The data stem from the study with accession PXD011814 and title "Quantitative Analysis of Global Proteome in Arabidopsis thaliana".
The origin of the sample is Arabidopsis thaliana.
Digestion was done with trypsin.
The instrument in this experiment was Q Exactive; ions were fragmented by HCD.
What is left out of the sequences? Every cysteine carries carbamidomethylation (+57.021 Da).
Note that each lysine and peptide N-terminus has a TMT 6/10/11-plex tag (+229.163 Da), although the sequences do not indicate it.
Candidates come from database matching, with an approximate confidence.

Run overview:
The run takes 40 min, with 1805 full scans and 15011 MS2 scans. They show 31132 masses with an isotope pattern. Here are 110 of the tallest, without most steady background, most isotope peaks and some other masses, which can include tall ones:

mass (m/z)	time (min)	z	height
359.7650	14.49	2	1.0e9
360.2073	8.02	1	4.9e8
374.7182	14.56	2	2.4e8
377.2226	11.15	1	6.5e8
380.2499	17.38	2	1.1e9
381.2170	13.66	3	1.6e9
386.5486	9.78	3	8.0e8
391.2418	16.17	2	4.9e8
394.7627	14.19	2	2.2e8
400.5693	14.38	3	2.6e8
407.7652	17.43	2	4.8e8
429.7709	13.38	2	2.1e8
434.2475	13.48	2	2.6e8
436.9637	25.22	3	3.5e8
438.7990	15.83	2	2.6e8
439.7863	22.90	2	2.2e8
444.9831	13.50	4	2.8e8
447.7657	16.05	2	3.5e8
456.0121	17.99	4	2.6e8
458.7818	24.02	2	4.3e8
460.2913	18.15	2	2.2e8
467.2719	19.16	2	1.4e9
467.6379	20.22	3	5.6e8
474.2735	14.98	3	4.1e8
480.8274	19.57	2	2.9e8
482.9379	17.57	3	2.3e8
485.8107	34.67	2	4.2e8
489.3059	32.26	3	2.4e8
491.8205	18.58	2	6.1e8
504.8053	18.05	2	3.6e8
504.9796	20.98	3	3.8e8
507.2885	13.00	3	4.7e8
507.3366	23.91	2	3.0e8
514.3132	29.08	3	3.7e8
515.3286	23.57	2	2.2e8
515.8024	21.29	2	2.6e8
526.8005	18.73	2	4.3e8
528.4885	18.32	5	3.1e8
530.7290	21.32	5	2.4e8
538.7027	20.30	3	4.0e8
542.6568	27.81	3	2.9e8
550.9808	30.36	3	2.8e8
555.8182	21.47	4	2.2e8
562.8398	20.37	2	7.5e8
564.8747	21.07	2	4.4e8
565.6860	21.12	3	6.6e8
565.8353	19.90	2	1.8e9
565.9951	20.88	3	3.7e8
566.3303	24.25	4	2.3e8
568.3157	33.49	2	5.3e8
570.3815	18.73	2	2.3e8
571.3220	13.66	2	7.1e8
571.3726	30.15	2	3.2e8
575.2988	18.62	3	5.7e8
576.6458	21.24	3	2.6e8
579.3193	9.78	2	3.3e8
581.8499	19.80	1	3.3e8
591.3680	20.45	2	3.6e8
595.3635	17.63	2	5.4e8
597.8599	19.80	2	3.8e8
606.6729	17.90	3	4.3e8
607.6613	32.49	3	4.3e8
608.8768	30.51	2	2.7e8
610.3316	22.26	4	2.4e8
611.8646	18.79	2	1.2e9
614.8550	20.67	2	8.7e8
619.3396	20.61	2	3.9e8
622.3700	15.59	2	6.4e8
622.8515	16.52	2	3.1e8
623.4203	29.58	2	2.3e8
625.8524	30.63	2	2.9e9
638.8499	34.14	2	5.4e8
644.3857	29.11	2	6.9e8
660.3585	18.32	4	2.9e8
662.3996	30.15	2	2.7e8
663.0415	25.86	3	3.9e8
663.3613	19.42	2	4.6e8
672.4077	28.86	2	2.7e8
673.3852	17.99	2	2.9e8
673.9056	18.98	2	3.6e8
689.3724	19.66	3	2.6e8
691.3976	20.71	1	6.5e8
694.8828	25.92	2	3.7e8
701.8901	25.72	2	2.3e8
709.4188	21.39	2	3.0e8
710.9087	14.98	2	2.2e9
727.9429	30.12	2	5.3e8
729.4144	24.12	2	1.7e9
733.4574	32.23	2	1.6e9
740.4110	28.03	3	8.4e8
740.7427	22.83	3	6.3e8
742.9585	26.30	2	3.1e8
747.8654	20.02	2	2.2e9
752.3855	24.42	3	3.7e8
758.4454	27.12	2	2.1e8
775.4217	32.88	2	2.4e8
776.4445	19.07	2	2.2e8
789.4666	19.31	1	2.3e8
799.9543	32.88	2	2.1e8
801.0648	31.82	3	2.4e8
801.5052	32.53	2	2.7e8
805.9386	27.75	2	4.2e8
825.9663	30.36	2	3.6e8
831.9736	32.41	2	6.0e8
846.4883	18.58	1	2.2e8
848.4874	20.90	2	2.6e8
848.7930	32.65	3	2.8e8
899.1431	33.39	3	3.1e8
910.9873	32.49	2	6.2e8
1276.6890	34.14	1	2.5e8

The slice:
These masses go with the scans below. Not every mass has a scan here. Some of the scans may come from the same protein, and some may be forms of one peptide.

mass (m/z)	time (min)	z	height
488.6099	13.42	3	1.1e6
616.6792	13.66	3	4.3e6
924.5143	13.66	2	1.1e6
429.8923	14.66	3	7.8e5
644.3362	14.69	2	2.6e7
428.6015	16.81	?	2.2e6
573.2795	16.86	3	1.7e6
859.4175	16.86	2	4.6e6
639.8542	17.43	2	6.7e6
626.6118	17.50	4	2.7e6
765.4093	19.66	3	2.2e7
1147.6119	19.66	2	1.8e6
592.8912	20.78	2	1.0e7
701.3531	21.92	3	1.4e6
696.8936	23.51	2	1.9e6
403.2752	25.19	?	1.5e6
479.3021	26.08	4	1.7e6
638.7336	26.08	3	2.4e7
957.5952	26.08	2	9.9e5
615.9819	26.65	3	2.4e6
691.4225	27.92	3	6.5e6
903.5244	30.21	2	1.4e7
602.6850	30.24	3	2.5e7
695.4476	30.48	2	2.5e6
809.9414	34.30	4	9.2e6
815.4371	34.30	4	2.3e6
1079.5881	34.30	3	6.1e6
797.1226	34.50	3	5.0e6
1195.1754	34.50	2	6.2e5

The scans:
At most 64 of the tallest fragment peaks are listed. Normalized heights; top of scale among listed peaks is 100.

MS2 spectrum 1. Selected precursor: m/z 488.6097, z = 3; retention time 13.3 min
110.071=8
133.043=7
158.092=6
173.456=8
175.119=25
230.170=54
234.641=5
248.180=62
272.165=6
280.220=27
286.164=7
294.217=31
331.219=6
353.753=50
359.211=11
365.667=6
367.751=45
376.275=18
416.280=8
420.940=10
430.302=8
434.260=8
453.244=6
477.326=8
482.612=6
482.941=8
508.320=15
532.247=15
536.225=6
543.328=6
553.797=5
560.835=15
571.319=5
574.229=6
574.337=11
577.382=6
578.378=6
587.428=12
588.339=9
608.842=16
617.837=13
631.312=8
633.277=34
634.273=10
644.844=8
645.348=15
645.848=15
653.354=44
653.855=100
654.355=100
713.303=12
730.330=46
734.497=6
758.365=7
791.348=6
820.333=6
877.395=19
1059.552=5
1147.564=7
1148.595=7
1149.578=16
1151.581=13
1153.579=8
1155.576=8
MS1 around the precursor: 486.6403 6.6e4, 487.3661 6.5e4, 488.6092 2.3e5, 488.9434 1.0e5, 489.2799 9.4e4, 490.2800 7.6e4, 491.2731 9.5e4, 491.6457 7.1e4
What each peak is: 175.119: y1 | 536.225: y4 | 633.277: y5 | 730.330: y6 | 365.667: y6²⁺ | 877.395: y7 | 587.428: b1 | 294.217: b1²⁺ | 734.497: b2 | 367.751: b2²⁺ | 416.280: b3²⁺ | 508.320: b5²⁺ | 588.339: b6²⁺ | 158.092: y1-NH3 | 713.303: y6-NH3 | 482.612: precursor-H2O³⁺ | 133.043: imm C(cam) | 230.170: intact tag
Assignment: KFPPSCNR
P(correct): 99%
From: hypothetical protein (AXX17_At1g17890, A0A178W6J0)

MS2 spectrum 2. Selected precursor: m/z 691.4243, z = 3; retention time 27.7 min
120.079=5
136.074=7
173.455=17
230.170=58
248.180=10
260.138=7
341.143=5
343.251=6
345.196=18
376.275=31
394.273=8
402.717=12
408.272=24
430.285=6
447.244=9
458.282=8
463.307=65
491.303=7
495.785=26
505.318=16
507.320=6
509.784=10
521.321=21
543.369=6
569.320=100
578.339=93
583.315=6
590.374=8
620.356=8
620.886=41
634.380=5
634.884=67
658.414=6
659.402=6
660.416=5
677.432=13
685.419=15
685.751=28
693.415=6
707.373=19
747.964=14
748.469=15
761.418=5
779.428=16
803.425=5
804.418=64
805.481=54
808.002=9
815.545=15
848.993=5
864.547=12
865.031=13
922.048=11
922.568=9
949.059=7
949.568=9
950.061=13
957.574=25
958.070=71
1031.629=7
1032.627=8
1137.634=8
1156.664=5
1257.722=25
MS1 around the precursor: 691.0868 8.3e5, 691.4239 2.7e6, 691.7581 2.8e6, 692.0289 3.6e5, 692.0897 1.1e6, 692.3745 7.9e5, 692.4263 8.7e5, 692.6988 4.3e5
What each peak is: 376.275: y1 | 463.307: y2 | 578.339: y3 | 1031.629: y7 | 1257.722: y9 | 808.002: y10²⁺ | 864.547: y11²⁺ | 345.196: b1 | 458.282: b2 | 815.545: b3 | 408.272: b3²⁺ | 521.321: b5²⁺ | 634.884: b7²⁺ | 747.964: b9²⁺ | 805.481: b10²⁺ | 848.993: b11²⁺ | 620.356: y9-H2O²⁺ | 430.285: a2 | 685.419: precursor-H2O³⁺ | 685.751: precursor-NH3³⁺ | 341.143: int(PEN) | 230.170: intact tag | 748.469: b9²⁺ isotope | 1032.627: y7 isotope
Assignment: DLKPENLLLDSK
P(correct): 99%
From: SNF1-related protein kinase catalytic subunit alpha KIN10 (KIN10, Q38997)

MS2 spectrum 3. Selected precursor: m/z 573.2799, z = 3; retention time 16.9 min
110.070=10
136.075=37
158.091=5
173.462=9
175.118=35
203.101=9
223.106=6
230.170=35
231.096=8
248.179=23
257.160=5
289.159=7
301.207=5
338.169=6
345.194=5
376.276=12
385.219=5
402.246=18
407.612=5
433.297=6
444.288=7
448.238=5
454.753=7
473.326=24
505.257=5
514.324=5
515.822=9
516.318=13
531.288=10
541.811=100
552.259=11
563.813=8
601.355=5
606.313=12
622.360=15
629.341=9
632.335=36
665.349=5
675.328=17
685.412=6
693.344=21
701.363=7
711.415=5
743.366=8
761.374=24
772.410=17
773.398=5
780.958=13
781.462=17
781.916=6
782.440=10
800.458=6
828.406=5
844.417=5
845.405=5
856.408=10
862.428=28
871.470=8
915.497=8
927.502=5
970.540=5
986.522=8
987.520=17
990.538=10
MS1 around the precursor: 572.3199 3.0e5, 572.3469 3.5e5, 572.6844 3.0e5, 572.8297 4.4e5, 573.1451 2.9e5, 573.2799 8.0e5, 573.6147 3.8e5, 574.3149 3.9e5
What each peak is: 175.118: y1 | 289.159: y2 | 402.246: y3 | 531.288: y4 | 632.335: y5 | 761.374: y6 | 862.428: y7 | 301.207: b1 | 448.238: b2 | 505.257: b3 | 606.313: b4 | 693.344: b5 | 856.408: b6 | 158.091: y1-NH3 | 385.219: y3-NH3 | 743.366: y6-H2O | 844.417: y7-H2O | 845.405: y7-NH3 | 629.341: b5-CH4SO | 675.328: b5-H2O | 665.349: a5 | 828.406: a6 | 136.075: imm Y | 230.170: intact tag
Assignment: AM[Oxidation]GTSYTETELNR
P(correct): 99%
From: Probable calcium-binding protein CML27 (CML27, Q9LE22)

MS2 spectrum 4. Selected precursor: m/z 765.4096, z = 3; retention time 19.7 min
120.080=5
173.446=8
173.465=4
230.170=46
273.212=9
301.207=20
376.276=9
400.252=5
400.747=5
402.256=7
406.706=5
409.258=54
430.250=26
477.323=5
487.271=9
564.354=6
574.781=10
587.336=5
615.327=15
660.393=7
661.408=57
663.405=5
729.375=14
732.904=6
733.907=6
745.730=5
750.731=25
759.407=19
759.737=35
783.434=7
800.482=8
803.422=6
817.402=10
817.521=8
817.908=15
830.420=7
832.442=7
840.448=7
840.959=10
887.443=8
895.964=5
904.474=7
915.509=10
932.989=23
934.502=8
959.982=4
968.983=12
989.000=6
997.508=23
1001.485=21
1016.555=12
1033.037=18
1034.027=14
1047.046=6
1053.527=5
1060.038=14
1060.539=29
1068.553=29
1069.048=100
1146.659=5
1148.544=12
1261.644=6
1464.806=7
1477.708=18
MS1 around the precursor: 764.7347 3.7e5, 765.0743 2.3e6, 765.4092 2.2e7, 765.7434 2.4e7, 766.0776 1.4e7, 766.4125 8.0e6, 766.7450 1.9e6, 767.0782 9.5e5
What each peak is: 376.276: y1 | 477.323: y2 | 564.354: y3 | 661.408: y4 | 409.258: y5²⁺ | 1146.659: y8 | 1464.806: y11 | 732.904: y11²⁺ | 783.434: y12²⁺ | 840.448: y13²⁺ | 904.474: y14²⁺ | 932.989: y15²⁺ | 997.508: y16²⁺ | 301.207: b1 | 430.250: b2 | 487.271: b3 | 615.327: b4 | 729.375: b5 | 830.420: b6 | 887.443: b7 | 1001.485: b8 | 1148.544: b9 | 1261.644: b10 | 1477.708: b12 | 817.402: b13²⁺ | 959.982: b16²⁺ | 800.482: y5-NH3 | 400.252: y5-H2O²⁺ | 400.747: y5-NH3²⁺ | 915.509: y6-NH3 | 1016.555: y7-NH3 | 895.964: y14-NH3²⁺ | 989.000: y16-NH3²⁺ | 273.212: a1 | 402.256: a2 | 587.336: a4 | 759.407: precursor-H2O³⁺ | 759.737: precursor-NH3³⁺ | 120.080: imm F | 230.170: intact tag | 817.908: b13²⁺ isotope
Assignment: AEGQNTGNFLTDRPSTK
P(correct): 90%
Alternative assignments: AEGQNTGNFITDRPSTK (10%)
Mass alone cannot separate the I and L versions.
From: Protein SPIRAL1 (SPR1, Q9SJW3) (or a close relative)

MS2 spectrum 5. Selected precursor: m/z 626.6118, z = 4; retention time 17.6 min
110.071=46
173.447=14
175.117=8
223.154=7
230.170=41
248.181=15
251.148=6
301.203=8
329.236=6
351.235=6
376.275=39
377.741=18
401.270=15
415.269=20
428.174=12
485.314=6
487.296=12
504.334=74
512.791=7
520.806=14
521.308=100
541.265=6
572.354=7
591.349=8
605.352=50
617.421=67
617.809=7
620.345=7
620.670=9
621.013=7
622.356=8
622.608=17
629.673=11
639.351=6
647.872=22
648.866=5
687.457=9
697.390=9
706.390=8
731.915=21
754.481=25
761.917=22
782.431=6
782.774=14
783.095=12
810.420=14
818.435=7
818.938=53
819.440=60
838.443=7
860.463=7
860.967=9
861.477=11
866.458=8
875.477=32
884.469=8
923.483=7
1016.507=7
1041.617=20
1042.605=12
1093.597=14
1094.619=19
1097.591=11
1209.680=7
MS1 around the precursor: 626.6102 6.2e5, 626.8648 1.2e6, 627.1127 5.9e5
What each peak is: 376.275: y1 | 504.334: y2 | 617.421: y3 | 754.481: y4 | 377.741: y4²⁺ | 647.872: y9²⁺ | 731.915: y11²⁺ | 351.235: b2²⁺ | 415.269: b3²⁺ | 1041.617: b5 | 521.308: b5²⁺ | 1209.680: b7 | 605.352: b7²⁺ | 697.390: b9²⁺ | 761.917: b10²⁺ | 818.938: b11²⁺ | 875.477: b12²⁺ | 629.673: b13³⁺ | 639.351: y9-NH3²⁺ | 512.791: b5-NH3²⁺ | 810.420: b11-NH3²⁺ | 622.356: precursor-NH3⁴⁺ | 223.154: int(LH-CO) | 251.148: int(LH) | 428.174: int(PSEN) | 541.265: int(PSENL) | 110.071: imm H | 230.170: intact tag | 622.608: precursor-NH3⁴⁺ isotope | 819.440: b11²⁺ isotope
Assignment: KNQPDPAPSENLHIQK
P(correct): 99%
From: hypothetical protein (AXX17_At1g17890, A0A178W6J0)

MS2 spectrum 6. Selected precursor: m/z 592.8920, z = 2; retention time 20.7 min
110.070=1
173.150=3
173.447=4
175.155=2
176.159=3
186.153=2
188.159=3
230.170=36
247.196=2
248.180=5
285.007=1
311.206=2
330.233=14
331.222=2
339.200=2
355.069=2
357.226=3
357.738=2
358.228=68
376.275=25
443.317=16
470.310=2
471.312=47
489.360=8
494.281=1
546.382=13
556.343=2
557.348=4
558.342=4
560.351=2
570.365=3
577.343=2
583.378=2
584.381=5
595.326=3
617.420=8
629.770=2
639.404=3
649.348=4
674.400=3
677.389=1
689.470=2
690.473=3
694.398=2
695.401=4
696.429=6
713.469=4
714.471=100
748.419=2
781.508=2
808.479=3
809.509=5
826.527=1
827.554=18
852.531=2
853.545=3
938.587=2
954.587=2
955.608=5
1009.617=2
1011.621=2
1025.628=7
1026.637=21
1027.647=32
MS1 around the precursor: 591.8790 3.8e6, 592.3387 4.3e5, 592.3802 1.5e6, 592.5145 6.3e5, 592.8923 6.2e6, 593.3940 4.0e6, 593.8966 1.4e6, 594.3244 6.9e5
What each peak is: 376.275: y1 | 489.360: y2 | 546.382: y3 | 617.420: y4 | 714.471: y5 | 357.738: y5²⁺ | 827.554: y6 | 358.228: b1 | 471.312: b2 | 639.404: b4 | 696.429: b5 | 809.509: b6 | 330.233: a1 | 443.317: a2 | 781.508: a6 | 584.381: precursor-NH3²⁺ | 339.200: int(IPAG) | 230.170: intact tag
Assignment: QIPAGIK
P(correct): 99%
From: Protein SPIRAL1 (SPR1, Q9SJW3)

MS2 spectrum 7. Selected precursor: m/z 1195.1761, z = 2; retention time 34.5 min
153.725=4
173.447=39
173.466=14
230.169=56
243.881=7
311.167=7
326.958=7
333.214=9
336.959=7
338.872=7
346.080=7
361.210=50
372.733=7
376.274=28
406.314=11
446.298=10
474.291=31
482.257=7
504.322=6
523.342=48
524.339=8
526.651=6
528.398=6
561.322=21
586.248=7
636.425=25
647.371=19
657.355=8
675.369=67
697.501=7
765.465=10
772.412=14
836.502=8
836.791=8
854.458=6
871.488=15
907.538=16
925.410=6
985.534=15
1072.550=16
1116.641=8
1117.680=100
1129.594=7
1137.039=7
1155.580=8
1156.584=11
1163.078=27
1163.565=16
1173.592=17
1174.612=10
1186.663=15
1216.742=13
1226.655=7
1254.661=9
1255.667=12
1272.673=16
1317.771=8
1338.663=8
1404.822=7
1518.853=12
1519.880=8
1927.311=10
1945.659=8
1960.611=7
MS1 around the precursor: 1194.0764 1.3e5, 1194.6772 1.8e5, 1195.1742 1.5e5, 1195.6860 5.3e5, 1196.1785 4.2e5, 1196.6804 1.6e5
What each peak is: 376.274: y1 | 523.342: y2 | 636.425: y3 | 765.465: y4 | 836.502: y5 | 907.538: y6 | 1117.680: y8 | 1216.742: y9 | 1317.771: y10 | 1404.822: y11 | 1518.853: y12 | 361.210: b1 | 474.291: b2 | 561.322: b3 | 675.369: b4 | 772.412: b5 | 871.488: b6 | 985.534: b7 | 1072.550: b8 | 1173.592: b9 | 1272.673: b10 | 657.355: b4-H2O | 854.458: b6-NH3 | 1155.580: b9-H2O | 1156.584: b9-NH3 | 1254.661: b10-H2O | 1255.667: b10-NH3 | 333.214: a1 | 446.298: a2 | 647.371: a4 | 1186.663: precursor-NH3²⁺ | 311.167: int(NPV) | 482.257: int(PIAAE) | 230.169: intact tag
Assignment: MISNPVNSTVPIAAEIFK
P(correct): 99%
From: Malate dehydrogenase 1, mitochondrial (At1g53240, Q9ZP06) (or a close relative)

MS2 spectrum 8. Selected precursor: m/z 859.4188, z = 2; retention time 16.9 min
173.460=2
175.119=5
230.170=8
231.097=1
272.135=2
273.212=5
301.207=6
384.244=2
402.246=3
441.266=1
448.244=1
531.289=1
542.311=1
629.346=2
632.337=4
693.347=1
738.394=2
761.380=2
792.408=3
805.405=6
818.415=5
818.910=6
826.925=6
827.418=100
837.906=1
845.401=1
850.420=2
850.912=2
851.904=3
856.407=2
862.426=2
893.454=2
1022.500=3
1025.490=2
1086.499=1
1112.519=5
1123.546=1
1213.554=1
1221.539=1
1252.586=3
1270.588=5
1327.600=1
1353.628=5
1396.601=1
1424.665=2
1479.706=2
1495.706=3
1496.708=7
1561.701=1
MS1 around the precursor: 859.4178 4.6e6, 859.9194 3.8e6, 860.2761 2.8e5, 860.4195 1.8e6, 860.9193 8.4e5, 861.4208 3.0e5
Same neutral mass as scan 3, at another charge and at about the same time. The peaks in common include that scan's b5, b6, y1, y3, y4, y5, y6 and y7.
What each peak is: 175.119: y1 | 402.246: y3 | 531.289: y4 | 632.337: y5 | 761.380: y6 | 862.426: y7 | 1025.490: y8 | 1112.519: y9 | 1213.554: y10 | 1270.588: y11 | 301.207: b1 | 448.244: b2 | 693.347: b5 | 856.407: b6 | 1086.499: b8 | 272.135: y2-NH3 | 845.401: y7-NH3 | 1252.586: y11-H2O | 1353.628: y12-CH4SO | 384.244: b2-CH4SO | 441.266: b3-CH4SO | 542.311: b4-CH4SO | 629.346: b5-CH4SO | 792.408: b6-CH4SO | 893.454: b7-CH4SO | 1022.500: b8-CH4SO | 1123.546: b9-CH4SO | 1479.706: b12-CH4SO | 273.212: a1 | 827.418: precursor-CH4SO²⁺ | 850.420: precursor-H2O²⁺ | 850.912: precursor-NH3²⁺ | 230.170: intact tag
Assignment: AM[Oxidation]GTSYTETELNR
P(correct): 99%
From: Probable calcium-binding protein CML27 (CML27, Q9LE22)

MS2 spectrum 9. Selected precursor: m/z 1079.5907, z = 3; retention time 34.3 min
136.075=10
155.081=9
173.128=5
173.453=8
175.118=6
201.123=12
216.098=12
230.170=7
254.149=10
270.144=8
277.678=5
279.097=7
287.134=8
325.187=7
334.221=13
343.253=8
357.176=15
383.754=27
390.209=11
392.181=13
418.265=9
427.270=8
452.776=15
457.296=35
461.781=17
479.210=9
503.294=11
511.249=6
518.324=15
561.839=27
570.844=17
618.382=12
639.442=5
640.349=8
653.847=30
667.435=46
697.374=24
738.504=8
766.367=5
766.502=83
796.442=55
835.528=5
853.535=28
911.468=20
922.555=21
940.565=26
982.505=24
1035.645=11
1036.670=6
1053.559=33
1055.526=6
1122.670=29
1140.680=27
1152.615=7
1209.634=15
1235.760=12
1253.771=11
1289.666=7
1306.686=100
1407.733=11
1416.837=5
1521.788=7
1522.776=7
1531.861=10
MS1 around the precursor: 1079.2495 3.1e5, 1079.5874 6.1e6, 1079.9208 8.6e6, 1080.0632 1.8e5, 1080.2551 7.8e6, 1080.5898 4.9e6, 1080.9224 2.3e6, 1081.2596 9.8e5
What each peak is: 175.118: y1 | 390.209: y3 | 503.294: y4 | 640.349: y5 | 697.374: y6 | 796.442: y7 | 911.468: y8 | 982.505: y9 | 1152.615: y11 | 1209.634: y12 | 1306.686: y13 | 653.847: y13²⁺ | 1407.733: y14 | 1521.788: y15 | 343.253: b1 | 457.296: b2 | 667.435: b4 | 766.502: b5 | 853.535: b6 | 940.565: b7 | 1140.680: b9 | 1253.771: b10 | 1416.837: b11 | 1531.861: b12 | 1289.666: y13-NH3 | 835.528: b6-H2O | 922.555: b7-H2O | 1035.645: b8-H2O | 1122.670: b9-H2O | 1235.760: b10-H2O | 639.442: a4 | 738.504: a5 | 155.081: int(PG) | 173.128: int(SL-CO) | 201.123: int(SL) | 216.098: int(NT) | 254.149: int(PGV) | 279.097: int(YD) | 287.134: int(ANT) | 325.187: int(NPL) | 357.176: int(VAAD) | 392.181: int(LYD) | 479.210: int(SLYD) | 511.249: int(PGVAAD) | 136.075: imm Y | 230.170: intact tag
Assignment: LNPLVSSLSLYDIANTPGVAADVGHINTR
P(correct): 99%
From: Malate dehydrogenase 1, mitochondrial (At1g53240, Q9ZP06) (or a close relative)

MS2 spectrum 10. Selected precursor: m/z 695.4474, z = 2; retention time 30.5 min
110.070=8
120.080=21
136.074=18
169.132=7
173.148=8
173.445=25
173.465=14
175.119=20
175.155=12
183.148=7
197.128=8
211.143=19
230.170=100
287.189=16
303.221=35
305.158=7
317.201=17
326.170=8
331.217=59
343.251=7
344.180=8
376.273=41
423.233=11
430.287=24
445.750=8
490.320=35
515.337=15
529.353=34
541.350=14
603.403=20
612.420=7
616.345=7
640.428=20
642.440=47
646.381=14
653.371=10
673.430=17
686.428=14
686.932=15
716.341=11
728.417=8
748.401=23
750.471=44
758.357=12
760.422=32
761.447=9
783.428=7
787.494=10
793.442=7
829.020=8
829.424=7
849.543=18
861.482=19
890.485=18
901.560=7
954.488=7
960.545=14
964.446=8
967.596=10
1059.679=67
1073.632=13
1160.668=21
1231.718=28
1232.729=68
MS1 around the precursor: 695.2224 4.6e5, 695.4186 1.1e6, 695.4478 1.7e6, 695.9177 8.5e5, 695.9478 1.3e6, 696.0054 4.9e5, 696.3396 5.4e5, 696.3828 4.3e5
What each peak is: 376.273: y1 | 490.320: y2 | 603.403: y3 | 750.471: y4 | 849.543: y5 | 1059.679: y7 | 331.217: b1 | 541.350: b3 | 640.428: b4 | 787.494: b5 | 303.221: a1 | 686.932: precursor-NH3²⁺ | 120.080: imm F | 230.170: intact tag
Assignment: TPLVFLNK
P(correct): 99%
From: Bifunctional L-3-cyanoalanine synthase/cysteine synthase C1, mitochondrial (CYSC1, Q9S757)

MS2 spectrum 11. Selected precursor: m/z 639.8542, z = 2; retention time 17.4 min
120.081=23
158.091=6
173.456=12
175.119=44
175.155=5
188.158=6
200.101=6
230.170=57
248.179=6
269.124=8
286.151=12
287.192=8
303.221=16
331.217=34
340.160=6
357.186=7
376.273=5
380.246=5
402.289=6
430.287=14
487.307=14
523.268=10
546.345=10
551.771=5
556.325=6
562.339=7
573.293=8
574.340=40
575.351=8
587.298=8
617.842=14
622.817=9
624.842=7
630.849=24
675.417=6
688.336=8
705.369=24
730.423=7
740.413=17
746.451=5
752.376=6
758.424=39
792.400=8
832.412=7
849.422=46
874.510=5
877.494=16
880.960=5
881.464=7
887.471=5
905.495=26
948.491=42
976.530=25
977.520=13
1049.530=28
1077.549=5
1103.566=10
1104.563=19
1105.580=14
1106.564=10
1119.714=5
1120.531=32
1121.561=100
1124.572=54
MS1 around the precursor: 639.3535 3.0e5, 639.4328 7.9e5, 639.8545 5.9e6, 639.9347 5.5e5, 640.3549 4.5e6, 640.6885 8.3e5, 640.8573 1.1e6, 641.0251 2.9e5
What each peak is: 175.119: y1 | 705.369: y6 | 792.400: y7 | 849.422: y8 | 948.491: y9 | 331.217: b1 | 430.287: b2 | 487.307: b3 | 574.340: b4 | 758.424: b6 | 905.495: b7 | 976.530: b8 | 158.091: y1-NH3 | 286.151: y2-NH3 | 357.186: y3-NH3 | 688.336: y6-NH3 | 556.325: b4-H2O | 740.413: b6-H2O | 303.221: a1 | 402.289: a2 | 546.345: a4 | 877.494: a7 | 630.849: precursor-H2O²⁺ | 200.101: int(AQ) | 120.081: imm F | 230.170: intact tag
Assignment: TVGSPSFAQR
P(correct): 99%
From: Bifunctional L-3-cyanoalanine synthase/cysteine synthase C1, mitochondrial (CYSC1, Q9S757)

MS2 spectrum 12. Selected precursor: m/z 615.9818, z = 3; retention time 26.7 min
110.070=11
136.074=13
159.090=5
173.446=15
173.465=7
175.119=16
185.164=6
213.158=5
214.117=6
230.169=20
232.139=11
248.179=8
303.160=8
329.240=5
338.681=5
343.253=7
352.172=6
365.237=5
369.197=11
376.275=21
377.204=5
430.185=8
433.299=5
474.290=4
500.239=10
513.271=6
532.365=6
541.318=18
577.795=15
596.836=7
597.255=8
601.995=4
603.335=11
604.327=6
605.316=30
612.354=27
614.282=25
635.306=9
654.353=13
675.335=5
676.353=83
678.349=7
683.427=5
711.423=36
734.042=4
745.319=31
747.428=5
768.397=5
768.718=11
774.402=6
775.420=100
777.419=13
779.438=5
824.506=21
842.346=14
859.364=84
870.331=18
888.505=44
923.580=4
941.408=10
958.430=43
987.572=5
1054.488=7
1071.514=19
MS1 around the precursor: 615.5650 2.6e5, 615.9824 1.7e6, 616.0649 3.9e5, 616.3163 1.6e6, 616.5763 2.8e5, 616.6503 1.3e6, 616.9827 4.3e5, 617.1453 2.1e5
What each peak is: 175.119: y1 | 232.139: y2 | 369.197: y3 | 500.239: y4 | 614.282: y5 | 745.319: y6 | 859.364: y7 | 430.185: y7²⁺ | 958.430: y8 | 1071.514: y9 | 377.204: b1 | 605.316: b3 | 676.353: b4 | 775.420: b5 | 888.505: b6 | 987.572: b7 | 352.172: y3-NH3 | 597.255: y5-NH3 | 842.346: y7-NH3 | 941.408: y8-NH3 | 1054.488: y9-NH3 | 541.318: b3-CH4SO | 612.354: b4-CH4SO | 711.423: b5-CH4SO | 824.506: b6-CH4SO | 923.580: b7-CH4SO | 747.428: a5 | 185.164: int(VL-CO) | 213.158: int(VL) | 214.117: int(VN) | 110.070: imm H | 230.169: intact tag
Assignment: M[Oxidation]LDAVLVNMNMHGR
P(correct): 99%
From: NADPH-dependent oxidoreductase 2-alkenal reductase (AER, Q39172)

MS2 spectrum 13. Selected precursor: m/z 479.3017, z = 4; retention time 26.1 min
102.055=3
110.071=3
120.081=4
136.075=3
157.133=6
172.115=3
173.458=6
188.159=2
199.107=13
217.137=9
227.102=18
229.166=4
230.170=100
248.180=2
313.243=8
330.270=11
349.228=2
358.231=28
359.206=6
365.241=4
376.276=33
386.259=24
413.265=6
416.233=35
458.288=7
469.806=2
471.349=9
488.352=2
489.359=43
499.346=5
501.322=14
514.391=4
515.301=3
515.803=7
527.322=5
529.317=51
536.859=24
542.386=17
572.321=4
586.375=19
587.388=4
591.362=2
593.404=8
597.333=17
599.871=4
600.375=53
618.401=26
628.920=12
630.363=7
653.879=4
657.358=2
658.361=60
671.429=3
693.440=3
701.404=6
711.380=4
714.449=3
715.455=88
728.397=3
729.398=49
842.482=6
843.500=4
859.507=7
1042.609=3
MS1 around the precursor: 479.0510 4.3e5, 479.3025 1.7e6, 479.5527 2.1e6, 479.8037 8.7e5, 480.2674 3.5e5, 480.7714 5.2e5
What each peak is: 376.276: y1 | 489.359: y2 | 618.401: y3 | 715.455: y4 | 358.231: y4²⁺ | 536.859: y5²⁺ | 593.404: y6²⁺ | 628.920: y7²⁺ | 693.440: y8²⁺ | 416.233: b2 | 529.317: b3 | 658.361: b4 | 729.398: b5 | 842.482: b6 | 600.375: b7²⁺ | 471.349: y2-H2O | 349.228: y4-H2O²⁺ | 711.380: b5-H2O | 591.362: b7-H2O²⁺ | 501.322: a3 | 630.363: a4 | 701.404: a5 | 199.107: int(PE-CO) | 227.102: int(PE) | 542.386: int(ALK) | 671.429: int(EALK) | 102.055: imm E | 230.170: intact tag
Assignment: EGLEALKPELK
P(correct): 99%
From: Malate dehydrogenase 1, mitochondrial (At1g53240, Q9ZP06)

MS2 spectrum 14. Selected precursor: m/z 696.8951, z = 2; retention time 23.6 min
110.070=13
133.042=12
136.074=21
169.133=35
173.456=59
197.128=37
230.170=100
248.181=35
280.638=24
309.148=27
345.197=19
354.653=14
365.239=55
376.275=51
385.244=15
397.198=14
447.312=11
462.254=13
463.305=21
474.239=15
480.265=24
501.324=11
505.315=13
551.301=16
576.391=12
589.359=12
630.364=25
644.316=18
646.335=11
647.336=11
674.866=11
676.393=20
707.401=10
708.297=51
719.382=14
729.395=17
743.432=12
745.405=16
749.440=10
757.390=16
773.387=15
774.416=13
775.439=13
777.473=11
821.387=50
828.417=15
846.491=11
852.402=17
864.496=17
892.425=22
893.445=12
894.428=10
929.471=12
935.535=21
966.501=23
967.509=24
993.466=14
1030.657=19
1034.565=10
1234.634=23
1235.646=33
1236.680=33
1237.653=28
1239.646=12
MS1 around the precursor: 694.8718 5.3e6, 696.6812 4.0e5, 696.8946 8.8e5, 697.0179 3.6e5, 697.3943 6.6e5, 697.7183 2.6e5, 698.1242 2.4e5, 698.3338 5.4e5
What each peak is: 376.275: y1 | 749.440: y4 | 1034.565: y7 | 474.239: b2 | 773.387: b5 | 230.170: intact tag
Assignment: EDAVEIMK
P(correct): 75%
From: Probable sucrose-phosphatase 3a (SPP3A, Q93WU4), if the peptide is right

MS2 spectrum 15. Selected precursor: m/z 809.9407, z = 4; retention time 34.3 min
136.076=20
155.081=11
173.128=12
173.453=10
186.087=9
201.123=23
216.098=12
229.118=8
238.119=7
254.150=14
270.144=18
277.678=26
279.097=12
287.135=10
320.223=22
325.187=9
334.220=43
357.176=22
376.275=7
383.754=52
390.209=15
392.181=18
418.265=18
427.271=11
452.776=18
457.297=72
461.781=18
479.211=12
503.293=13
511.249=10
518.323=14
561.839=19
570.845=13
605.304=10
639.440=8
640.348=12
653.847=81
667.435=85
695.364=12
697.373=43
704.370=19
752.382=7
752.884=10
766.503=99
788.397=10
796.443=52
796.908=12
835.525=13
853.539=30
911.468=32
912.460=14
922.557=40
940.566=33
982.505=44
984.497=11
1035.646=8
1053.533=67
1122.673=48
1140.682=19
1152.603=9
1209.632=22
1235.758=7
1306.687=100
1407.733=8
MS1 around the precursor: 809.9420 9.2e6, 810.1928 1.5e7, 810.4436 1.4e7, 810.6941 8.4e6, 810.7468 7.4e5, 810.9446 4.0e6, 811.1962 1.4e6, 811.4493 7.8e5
The same neutral mass as scan 9, in a different charge state and at about the same time. Recurring here: scan 9's y7, y8, y9, y11, y12, y13, y13²⁺ and y14.
What each peak is: 390.209: y3 | 503.293: y4 | 640.348: y5 | 697.373: y6 | 796.443: y7 | 911.468: y8 | 982.505: y9 | 1152.603: y11 | 1209.632: y12 | 1306.687: y13 | 653.847: y13²⁺ | 1407.733: y14 | 704.370: y14²⁺ | 796.908: y16²⁺ | 457.297: b2 | 667.435: b4 | 766.503: b5 | 853.539: b6 | 940.566: b7 | 1140.682: b9 | 695.364: y14-H2O²⁺ | 752.382: y15-H2O²⁺ | 752.884: y15-NH3²⁺ | 788.397: y16-NH3²⁺ | 835.525: b6-H2O | 922.557: b7-H2O | 1035.646: b8-H2O | 1122.673: b9-H2O | 1235.758: b10-H2O | 639.440: a4 | 155.081: int(PG) | 173.128: int(SL-CO) | 186.087: int(AN) | 201.123: int(SL) | 216.098: int(NT) | 229.118: int(DI) | 254.150: int(PGV) | 279.097: int(YD) | 287.135: int(ANT) | 325.187: int(NPL) | 357.176: int(VAAD) | 392.181: int(LYD) | 479.211: int(SLYD) | 511.249: int(PGVAAD) | 136.076: imm Y
Assignment: LNPLVSSLSLYDIANTPGVAADVGHINTR
P(correct): 99%
From: Malate dehydrogenase 1, mitochondrial (At1g53240, Q9ZP06) (or a close relative)

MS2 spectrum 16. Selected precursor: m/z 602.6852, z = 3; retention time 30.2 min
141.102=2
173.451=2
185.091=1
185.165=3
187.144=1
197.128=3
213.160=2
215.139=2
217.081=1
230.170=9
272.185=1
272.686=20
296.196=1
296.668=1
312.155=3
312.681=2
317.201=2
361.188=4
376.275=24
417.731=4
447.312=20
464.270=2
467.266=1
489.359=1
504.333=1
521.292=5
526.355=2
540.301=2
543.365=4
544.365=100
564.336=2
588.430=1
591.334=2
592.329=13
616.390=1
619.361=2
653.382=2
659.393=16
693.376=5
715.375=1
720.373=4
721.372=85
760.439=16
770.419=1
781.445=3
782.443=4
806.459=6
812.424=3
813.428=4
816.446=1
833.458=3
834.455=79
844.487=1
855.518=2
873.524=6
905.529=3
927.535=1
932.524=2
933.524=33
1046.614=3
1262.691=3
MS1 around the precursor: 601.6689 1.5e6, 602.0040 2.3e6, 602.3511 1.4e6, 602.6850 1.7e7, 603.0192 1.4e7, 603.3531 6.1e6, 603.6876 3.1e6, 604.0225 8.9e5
What each peak is: 376.275: y1 | 447.312: y2 | 544.365: y3 | 272.686: y3²⁺ | 659.393: y4 | 760.439: y5 | 873.524: y6 | 317.201: b1 | 464.270: b2 | 521.292: b3 | 592.329: b4 | 721.372: b5 | 834.455: b6 | 933.524: b7 | 1046.614: b8 | 1262.691: b10 | 526.355: y3-H2O | 855.518: y6-H2O | 816.446: b6-H2O | 564.336: a4 | 693.376: a5 | 806.459: a6 | 905.529: a7 | 185.165: int(LV-CO) | 187.144: int(LT-CO) | 197.128: int(LT-H2O) | 213.160: int(LV) | 215.139: int(LT) | 217.081: int(TD) | 230.170: intact tag
Assignment: SFGAELVLTDPAK
P(correct): 99%
From: Bifunctional L-3-cyanoalanine synthase/cysteine synthase C1, mitochondrial (CYSC1, Q9S757)
Looks chimeric with: FYLQPLPPTEAAAR (3+), giving 540.301: b2 | 653.382: b3 | 715.375: y7 | 781.445: b4 | 812.424: y8

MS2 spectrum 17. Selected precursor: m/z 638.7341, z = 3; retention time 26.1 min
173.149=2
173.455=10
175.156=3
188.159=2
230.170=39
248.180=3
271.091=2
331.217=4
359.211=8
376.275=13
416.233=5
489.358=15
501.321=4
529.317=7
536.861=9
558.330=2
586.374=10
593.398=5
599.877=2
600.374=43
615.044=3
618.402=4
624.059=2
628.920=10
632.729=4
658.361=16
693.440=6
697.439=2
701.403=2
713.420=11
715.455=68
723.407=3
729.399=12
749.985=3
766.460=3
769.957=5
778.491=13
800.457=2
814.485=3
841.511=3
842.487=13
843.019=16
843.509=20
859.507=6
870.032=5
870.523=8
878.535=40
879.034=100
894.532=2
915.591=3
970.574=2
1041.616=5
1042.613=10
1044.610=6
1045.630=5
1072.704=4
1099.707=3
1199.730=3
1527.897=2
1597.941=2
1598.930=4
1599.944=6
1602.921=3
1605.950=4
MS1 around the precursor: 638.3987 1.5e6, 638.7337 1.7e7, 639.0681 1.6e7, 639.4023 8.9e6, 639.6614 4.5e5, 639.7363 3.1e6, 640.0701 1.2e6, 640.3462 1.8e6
Same neutral mass as scan 13, in a different charge state and at about the same time. Recurring here: scan 13's y1, y2, y3, y4, y5²⁺, y6²⁺, y7²⁺ and y8²⁺.
What each peak is: 376.275: y1 | 489.358: y2 | 618.402: y3 | 715.455: y4 | 1072.704: y5 | 536.861: y5²⁺ | 593.398: y6²⁺ | 628.920: y7²⁺ | 693.440: y8²⁺ | 749.985: y9²⁺ | 778.491: y10²⁺ | 359.211: b1 | 416.233: b2 | 529.317: b3 | 658.361: b4 | 729.399: b5 | 842.487: b6 | 1199.730: b7 | 600.374: b7²⁺ | 713.420: b9²⁺ | 769.957: b10²⁺ | 697.439: y4-H2O | 331.217: a1 | 501.321: a3 | 701.403: a5 | 814.485: a6 | 632.729: precursor-H2O³⁺ | 230.170: intact tag
Assignment: EGLEALKPELK
P(correct): 99%
From: Malate dehydrogenase 1, mitochondrial (At1g53240, Q9ZP06)

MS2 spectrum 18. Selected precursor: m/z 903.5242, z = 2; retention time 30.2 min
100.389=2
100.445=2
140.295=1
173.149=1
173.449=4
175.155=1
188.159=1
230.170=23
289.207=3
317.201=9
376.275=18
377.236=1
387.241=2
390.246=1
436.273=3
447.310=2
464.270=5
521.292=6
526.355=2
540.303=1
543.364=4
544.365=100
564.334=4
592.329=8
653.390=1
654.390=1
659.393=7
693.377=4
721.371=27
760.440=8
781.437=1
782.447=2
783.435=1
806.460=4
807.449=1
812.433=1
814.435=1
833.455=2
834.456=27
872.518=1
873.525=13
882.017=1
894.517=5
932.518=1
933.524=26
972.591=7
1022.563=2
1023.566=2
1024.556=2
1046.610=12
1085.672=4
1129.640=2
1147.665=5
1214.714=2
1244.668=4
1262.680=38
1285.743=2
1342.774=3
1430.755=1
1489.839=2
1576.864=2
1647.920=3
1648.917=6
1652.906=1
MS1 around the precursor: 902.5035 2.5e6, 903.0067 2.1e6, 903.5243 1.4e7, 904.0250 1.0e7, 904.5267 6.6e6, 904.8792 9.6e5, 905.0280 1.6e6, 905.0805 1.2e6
Same neutral mass as scan 16, in a different charge state and at about the same time. Shared peaks include that scan's b8, b10, y1, y2, y3, y4, y5 and y6.
What each peak is: 376.275: y1 | 447.310: y2 | 544.365: y3 | 659.393: y4 | 760.440: y5 | 873.525: y6 | 972.591: y7 | 1085.672: y8 | 1214.714: y9 | 1285.743: y10 | 1342.774: y11 | 1489.839: y12 | 317.201: b1 | 464.270: b2 | 521.292: b3 | 592.329: b4 | 721.371: b5 | 834.456: b6 | 933.524: b7 | 1046.610: b8 | 1147.665: b9 | 1262.680: b10 | 1430.755: b12 | 526.355: y3-H2O | 1129.640: b9-H2O | 1244.668: b10-H2O | 289.207: a1 | 436.273: a2 | 564.334: a4 | 693.377: a5 | 806.460: a6 | 894.517: precursor-H2O²⁺ | 230.170: intact tag
Assignment: SFGAELVLTDPAK
P(correct): 99%
From: Bifunctional L-3-cyanoalanine synthase/cysteine synthase C1, mitochondrial (CYSC1, Q9S757)

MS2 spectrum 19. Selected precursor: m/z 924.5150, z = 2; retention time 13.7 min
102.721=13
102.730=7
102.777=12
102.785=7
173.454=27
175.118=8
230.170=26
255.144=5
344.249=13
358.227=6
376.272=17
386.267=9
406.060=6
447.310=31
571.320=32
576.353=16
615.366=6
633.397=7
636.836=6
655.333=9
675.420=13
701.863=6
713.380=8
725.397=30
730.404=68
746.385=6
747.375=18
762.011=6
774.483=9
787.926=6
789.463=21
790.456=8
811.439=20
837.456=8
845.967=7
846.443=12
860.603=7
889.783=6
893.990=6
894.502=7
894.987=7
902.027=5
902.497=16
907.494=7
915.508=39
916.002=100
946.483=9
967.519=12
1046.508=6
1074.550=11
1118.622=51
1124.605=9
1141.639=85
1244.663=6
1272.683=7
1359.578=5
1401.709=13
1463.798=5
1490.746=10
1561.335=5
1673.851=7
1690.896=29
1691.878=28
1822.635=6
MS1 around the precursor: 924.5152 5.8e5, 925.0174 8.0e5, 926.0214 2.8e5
What each peak is: 376.272: y1 | 447.310: y2 | 576.353: y3 | 675.420: y4 | 774.483: y5 | 1118.622: y9 | 386.267: b1 | 615.366: b3 | 730.404: b4 | 1074.550: b8 | 1272.683: b10 | 636.836: b10²⁺ | 1401.709: b11 | 713.380: b4-NH3 | 915.508: precursor-H2O²⁺ | 916.002: precursor-NH3²⁺ | 230.170: intact tag
Assignment: RTQDGGTEVVEAK
P(correct): 99%
From: Malate dehydrogenase 1, mitochondrial (At1g53240, Q9ZP06) (or a close relative)

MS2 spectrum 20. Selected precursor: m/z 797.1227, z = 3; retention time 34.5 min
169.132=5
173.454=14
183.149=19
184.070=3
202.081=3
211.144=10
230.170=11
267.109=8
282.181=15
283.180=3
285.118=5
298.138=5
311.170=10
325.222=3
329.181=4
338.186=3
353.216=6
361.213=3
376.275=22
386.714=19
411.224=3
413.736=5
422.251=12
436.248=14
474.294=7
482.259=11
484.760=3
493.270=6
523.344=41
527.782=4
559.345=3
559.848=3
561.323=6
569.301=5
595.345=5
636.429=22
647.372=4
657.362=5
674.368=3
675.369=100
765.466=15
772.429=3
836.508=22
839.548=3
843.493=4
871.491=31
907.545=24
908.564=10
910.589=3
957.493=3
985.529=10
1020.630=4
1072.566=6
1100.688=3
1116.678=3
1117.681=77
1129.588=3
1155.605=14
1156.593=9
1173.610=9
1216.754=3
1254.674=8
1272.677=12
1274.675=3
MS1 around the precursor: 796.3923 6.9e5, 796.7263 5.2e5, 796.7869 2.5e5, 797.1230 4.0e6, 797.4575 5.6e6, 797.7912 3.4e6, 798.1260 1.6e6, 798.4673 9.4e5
The same neutral mass as scan 7, at another charge and at about the same time. The peaks in common include scan 7's y1, y2, y3, y4, y5, y6, y8 and y9.
What each peak is: 376.275: y1 | 523.344: y2 | 636.429: y3 | 765.466: y4 | 836.508: y5 | 907.545: y6 | 1020.630: y7 | 1117.681: y8 | 559.345: y8²⁺ | 1216.754: y9 | 361.213: b1 | 474.294: b2 | 561.323: b3 | 675.369: b4 | 772.429: b5 | 871.491: b6 | 985.529: b7 | 1072.566: b8 | 1173.610: b9 | 1272.677: b10 | 657.362: b4-H2O | 1155.605: b9-H2O | 1156.593: b9-NH3 | 1254.674: b10-H2O | 647.372: a4 | 843.493: a6 | 183.149: int(PI-CO) | 184.070: int(SN-H2O) | 202.081: int(SN) | 211.144: int(PI) | 282.181: int(PIA) | 311.170: int(NPV) | 353.216: int(PIAA) | 482.259: int(PIAAE) | 595.345: int(PIAAEI) | 230.170: intact tag | 559.848: y8²⁺ isotope
Assignment: MISNPVNSTVPIAAEIFK
P(correct): 99%
From: Malate dehydrogenase 1, mitochondrial (At1g53240, Q9ZP06) (or a close relative)

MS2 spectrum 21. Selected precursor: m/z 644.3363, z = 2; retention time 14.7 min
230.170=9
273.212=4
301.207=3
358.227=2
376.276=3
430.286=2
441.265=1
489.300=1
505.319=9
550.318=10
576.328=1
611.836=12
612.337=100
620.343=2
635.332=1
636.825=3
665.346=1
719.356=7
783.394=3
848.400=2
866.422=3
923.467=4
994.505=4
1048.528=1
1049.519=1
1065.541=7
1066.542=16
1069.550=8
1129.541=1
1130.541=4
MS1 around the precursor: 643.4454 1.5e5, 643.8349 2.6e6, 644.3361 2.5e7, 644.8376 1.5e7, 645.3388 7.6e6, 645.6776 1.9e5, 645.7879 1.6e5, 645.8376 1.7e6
What each peak is: 376.276: y1 | 505.319: y2 | 620.343: y3 | 301.207: b1 | 358.227: b2 | 923.467: y6-CH4SO | 441.265: b3-CH4SO | 719.356: b5-CH4SO | 848.400: b6-CH4SO | 273.212: a1 | 612.337: precursor-CH4SO²⁺ | 635.332: precursor-H2O²⁺ | 230.170: intact tag
Assignment: AGM[Oxidation]YDEK
P(correct): 90%
From: Malate dehydrogenase 1, mitochondrial (At1g53240, Q9ZP06)

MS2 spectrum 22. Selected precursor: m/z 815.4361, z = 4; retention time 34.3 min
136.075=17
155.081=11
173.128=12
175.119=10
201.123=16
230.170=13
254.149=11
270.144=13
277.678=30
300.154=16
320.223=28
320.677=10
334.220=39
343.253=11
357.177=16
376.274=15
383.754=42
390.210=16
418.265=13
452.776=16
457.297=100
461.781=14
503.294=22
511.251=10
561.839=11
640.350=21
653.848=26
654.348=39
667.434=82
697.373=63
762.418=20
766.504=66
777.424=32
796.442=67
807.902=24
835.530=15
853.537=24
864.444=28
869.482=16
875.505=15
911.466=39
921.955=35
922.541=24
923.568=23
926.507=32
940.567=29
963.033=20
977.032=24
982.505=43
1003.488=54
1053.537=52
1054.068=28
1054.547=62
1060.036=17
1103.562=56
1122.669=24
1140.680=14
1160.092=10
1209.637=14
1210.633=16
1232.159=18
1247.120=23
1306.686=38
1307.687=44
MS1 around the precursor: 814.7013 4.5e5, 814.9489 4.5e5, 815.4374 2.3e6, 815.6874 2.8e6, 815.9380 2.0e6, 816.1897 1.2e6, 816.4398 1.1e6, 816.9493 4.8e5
What each peak is: -
Assignment: unknown

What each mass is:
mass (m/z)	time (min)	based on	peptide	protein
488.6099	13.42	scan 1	KFPPSCNR	hypothetical protein (A0A178W6J0)
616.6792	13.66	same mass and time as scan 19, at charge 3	RTQDGGTEVVEAK	At1g53240 (or a close relative)
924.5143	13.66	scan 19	RTQDGGTEVVEAK	At1g53240 (or a close relative)
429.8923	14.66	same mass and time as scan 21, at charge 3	AGM[Oxidation]YDEK	At1g53240
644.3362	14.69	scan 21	AGM[Oxidation]YDEK	At1g53240
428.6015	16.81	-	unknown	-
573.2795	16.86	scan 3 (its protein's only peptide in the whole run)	AM[Oxidation]GTSYTETELNR	CML27 (rests on one peptide)
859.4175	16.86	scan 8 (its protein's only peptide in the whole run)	AM[Oxidation]GTSYTETELNR	CML27 (rests on one peptide)
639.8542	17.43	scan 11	TVGSPSFAQR	CYSC1
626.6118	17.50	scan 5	KNQPDPAPSENLHIQK	hypothetical protein (A0A178W6J0)
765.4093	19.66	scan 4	AEGQNTGNFLTDRPSTK	SPR1 (or a close relative)
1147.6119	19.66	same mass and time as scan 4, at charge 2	AEGQNTGNFLTDRPSTK	SPR1 (or a close relative)
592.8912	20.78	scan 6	QIPAGIK	SPR1
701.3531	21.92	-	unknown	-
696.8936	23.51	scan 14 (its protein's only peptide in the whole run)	EDAVEIMK (uncertain)	SPP3A, if the peptide is right (rests on one peptide)
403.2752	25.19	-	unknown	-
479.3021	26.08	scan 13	EGLEALKPELK	At1g53240
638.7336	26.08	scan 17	EGLEALKPELK	At1g53240
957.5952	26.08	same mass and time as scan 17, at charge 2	EGLEALKPELK	At1g53240
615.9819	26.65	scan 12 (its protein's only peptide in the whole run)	M[Oxidation]LDAVLVNMNMHGR	AER (rests on one peptide)
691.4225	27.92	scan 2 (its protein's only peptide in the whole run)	DLKPENLLLDSK	KIN10 (rests on one peptide)
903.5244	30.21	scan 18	SFGAELVLTDPAK	CYSC1
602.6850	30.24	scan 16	SFGAELVLTDPAK	CYSC1
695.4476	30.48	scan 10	TPLVFLNK	CYSC1
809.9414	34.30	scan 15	LNPLVSSLSLYDIANTPGVAADVGHINTR	At1g53240 (or a close relative)
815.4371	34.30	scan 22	unknown	-
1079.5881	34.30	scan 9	LNPLVSSLSLYDIANTPGVAADVGHINTR	At1g53240 (or a close relative)
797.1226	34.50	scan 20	MISNPVNSTVPIAAEIFK	At1g53240 (or a close relative)
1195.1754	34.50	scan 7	MISNPVNSTVPIAAEIFK	At1g53240 (or a close relative)

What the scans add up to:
- Scans 1 and 5: 2 peptides of hypothetical protein (AXX17_At1g17890, A0A178W6J0). These scans cover residues 37-44 and 136-151 of its 232 residues.
- Scans 4 and 6: 2 peptides of Protein SPIRAL1 (SPR1, Q9SJW3). These scans cover residues 69-75 and 84-100 of its 119 residues. 1 of the peptides could also come from a close relative.
- Scans 7, 9, 13, 15, 17, 19, 20 and 21: 5 peptides of Malate dehydrogenase 1, mitochondrial (At1g53240, Q9ZP06). These scans cover residues 51-79, 144-161, 163-169, 234-246 and 319-329 of its 341 residues. 3 of the peptides could also come from a close relative.
- Scans 10, 11, 16 and 18: 3 peptides of Bifunctional L-3-cyanoalanine synthase/cysteine synthase C1, mitochondrial (CYSC1, Q9S757). These scans cover residues 27-36, 60-67 and 155-167 of its 368 residues.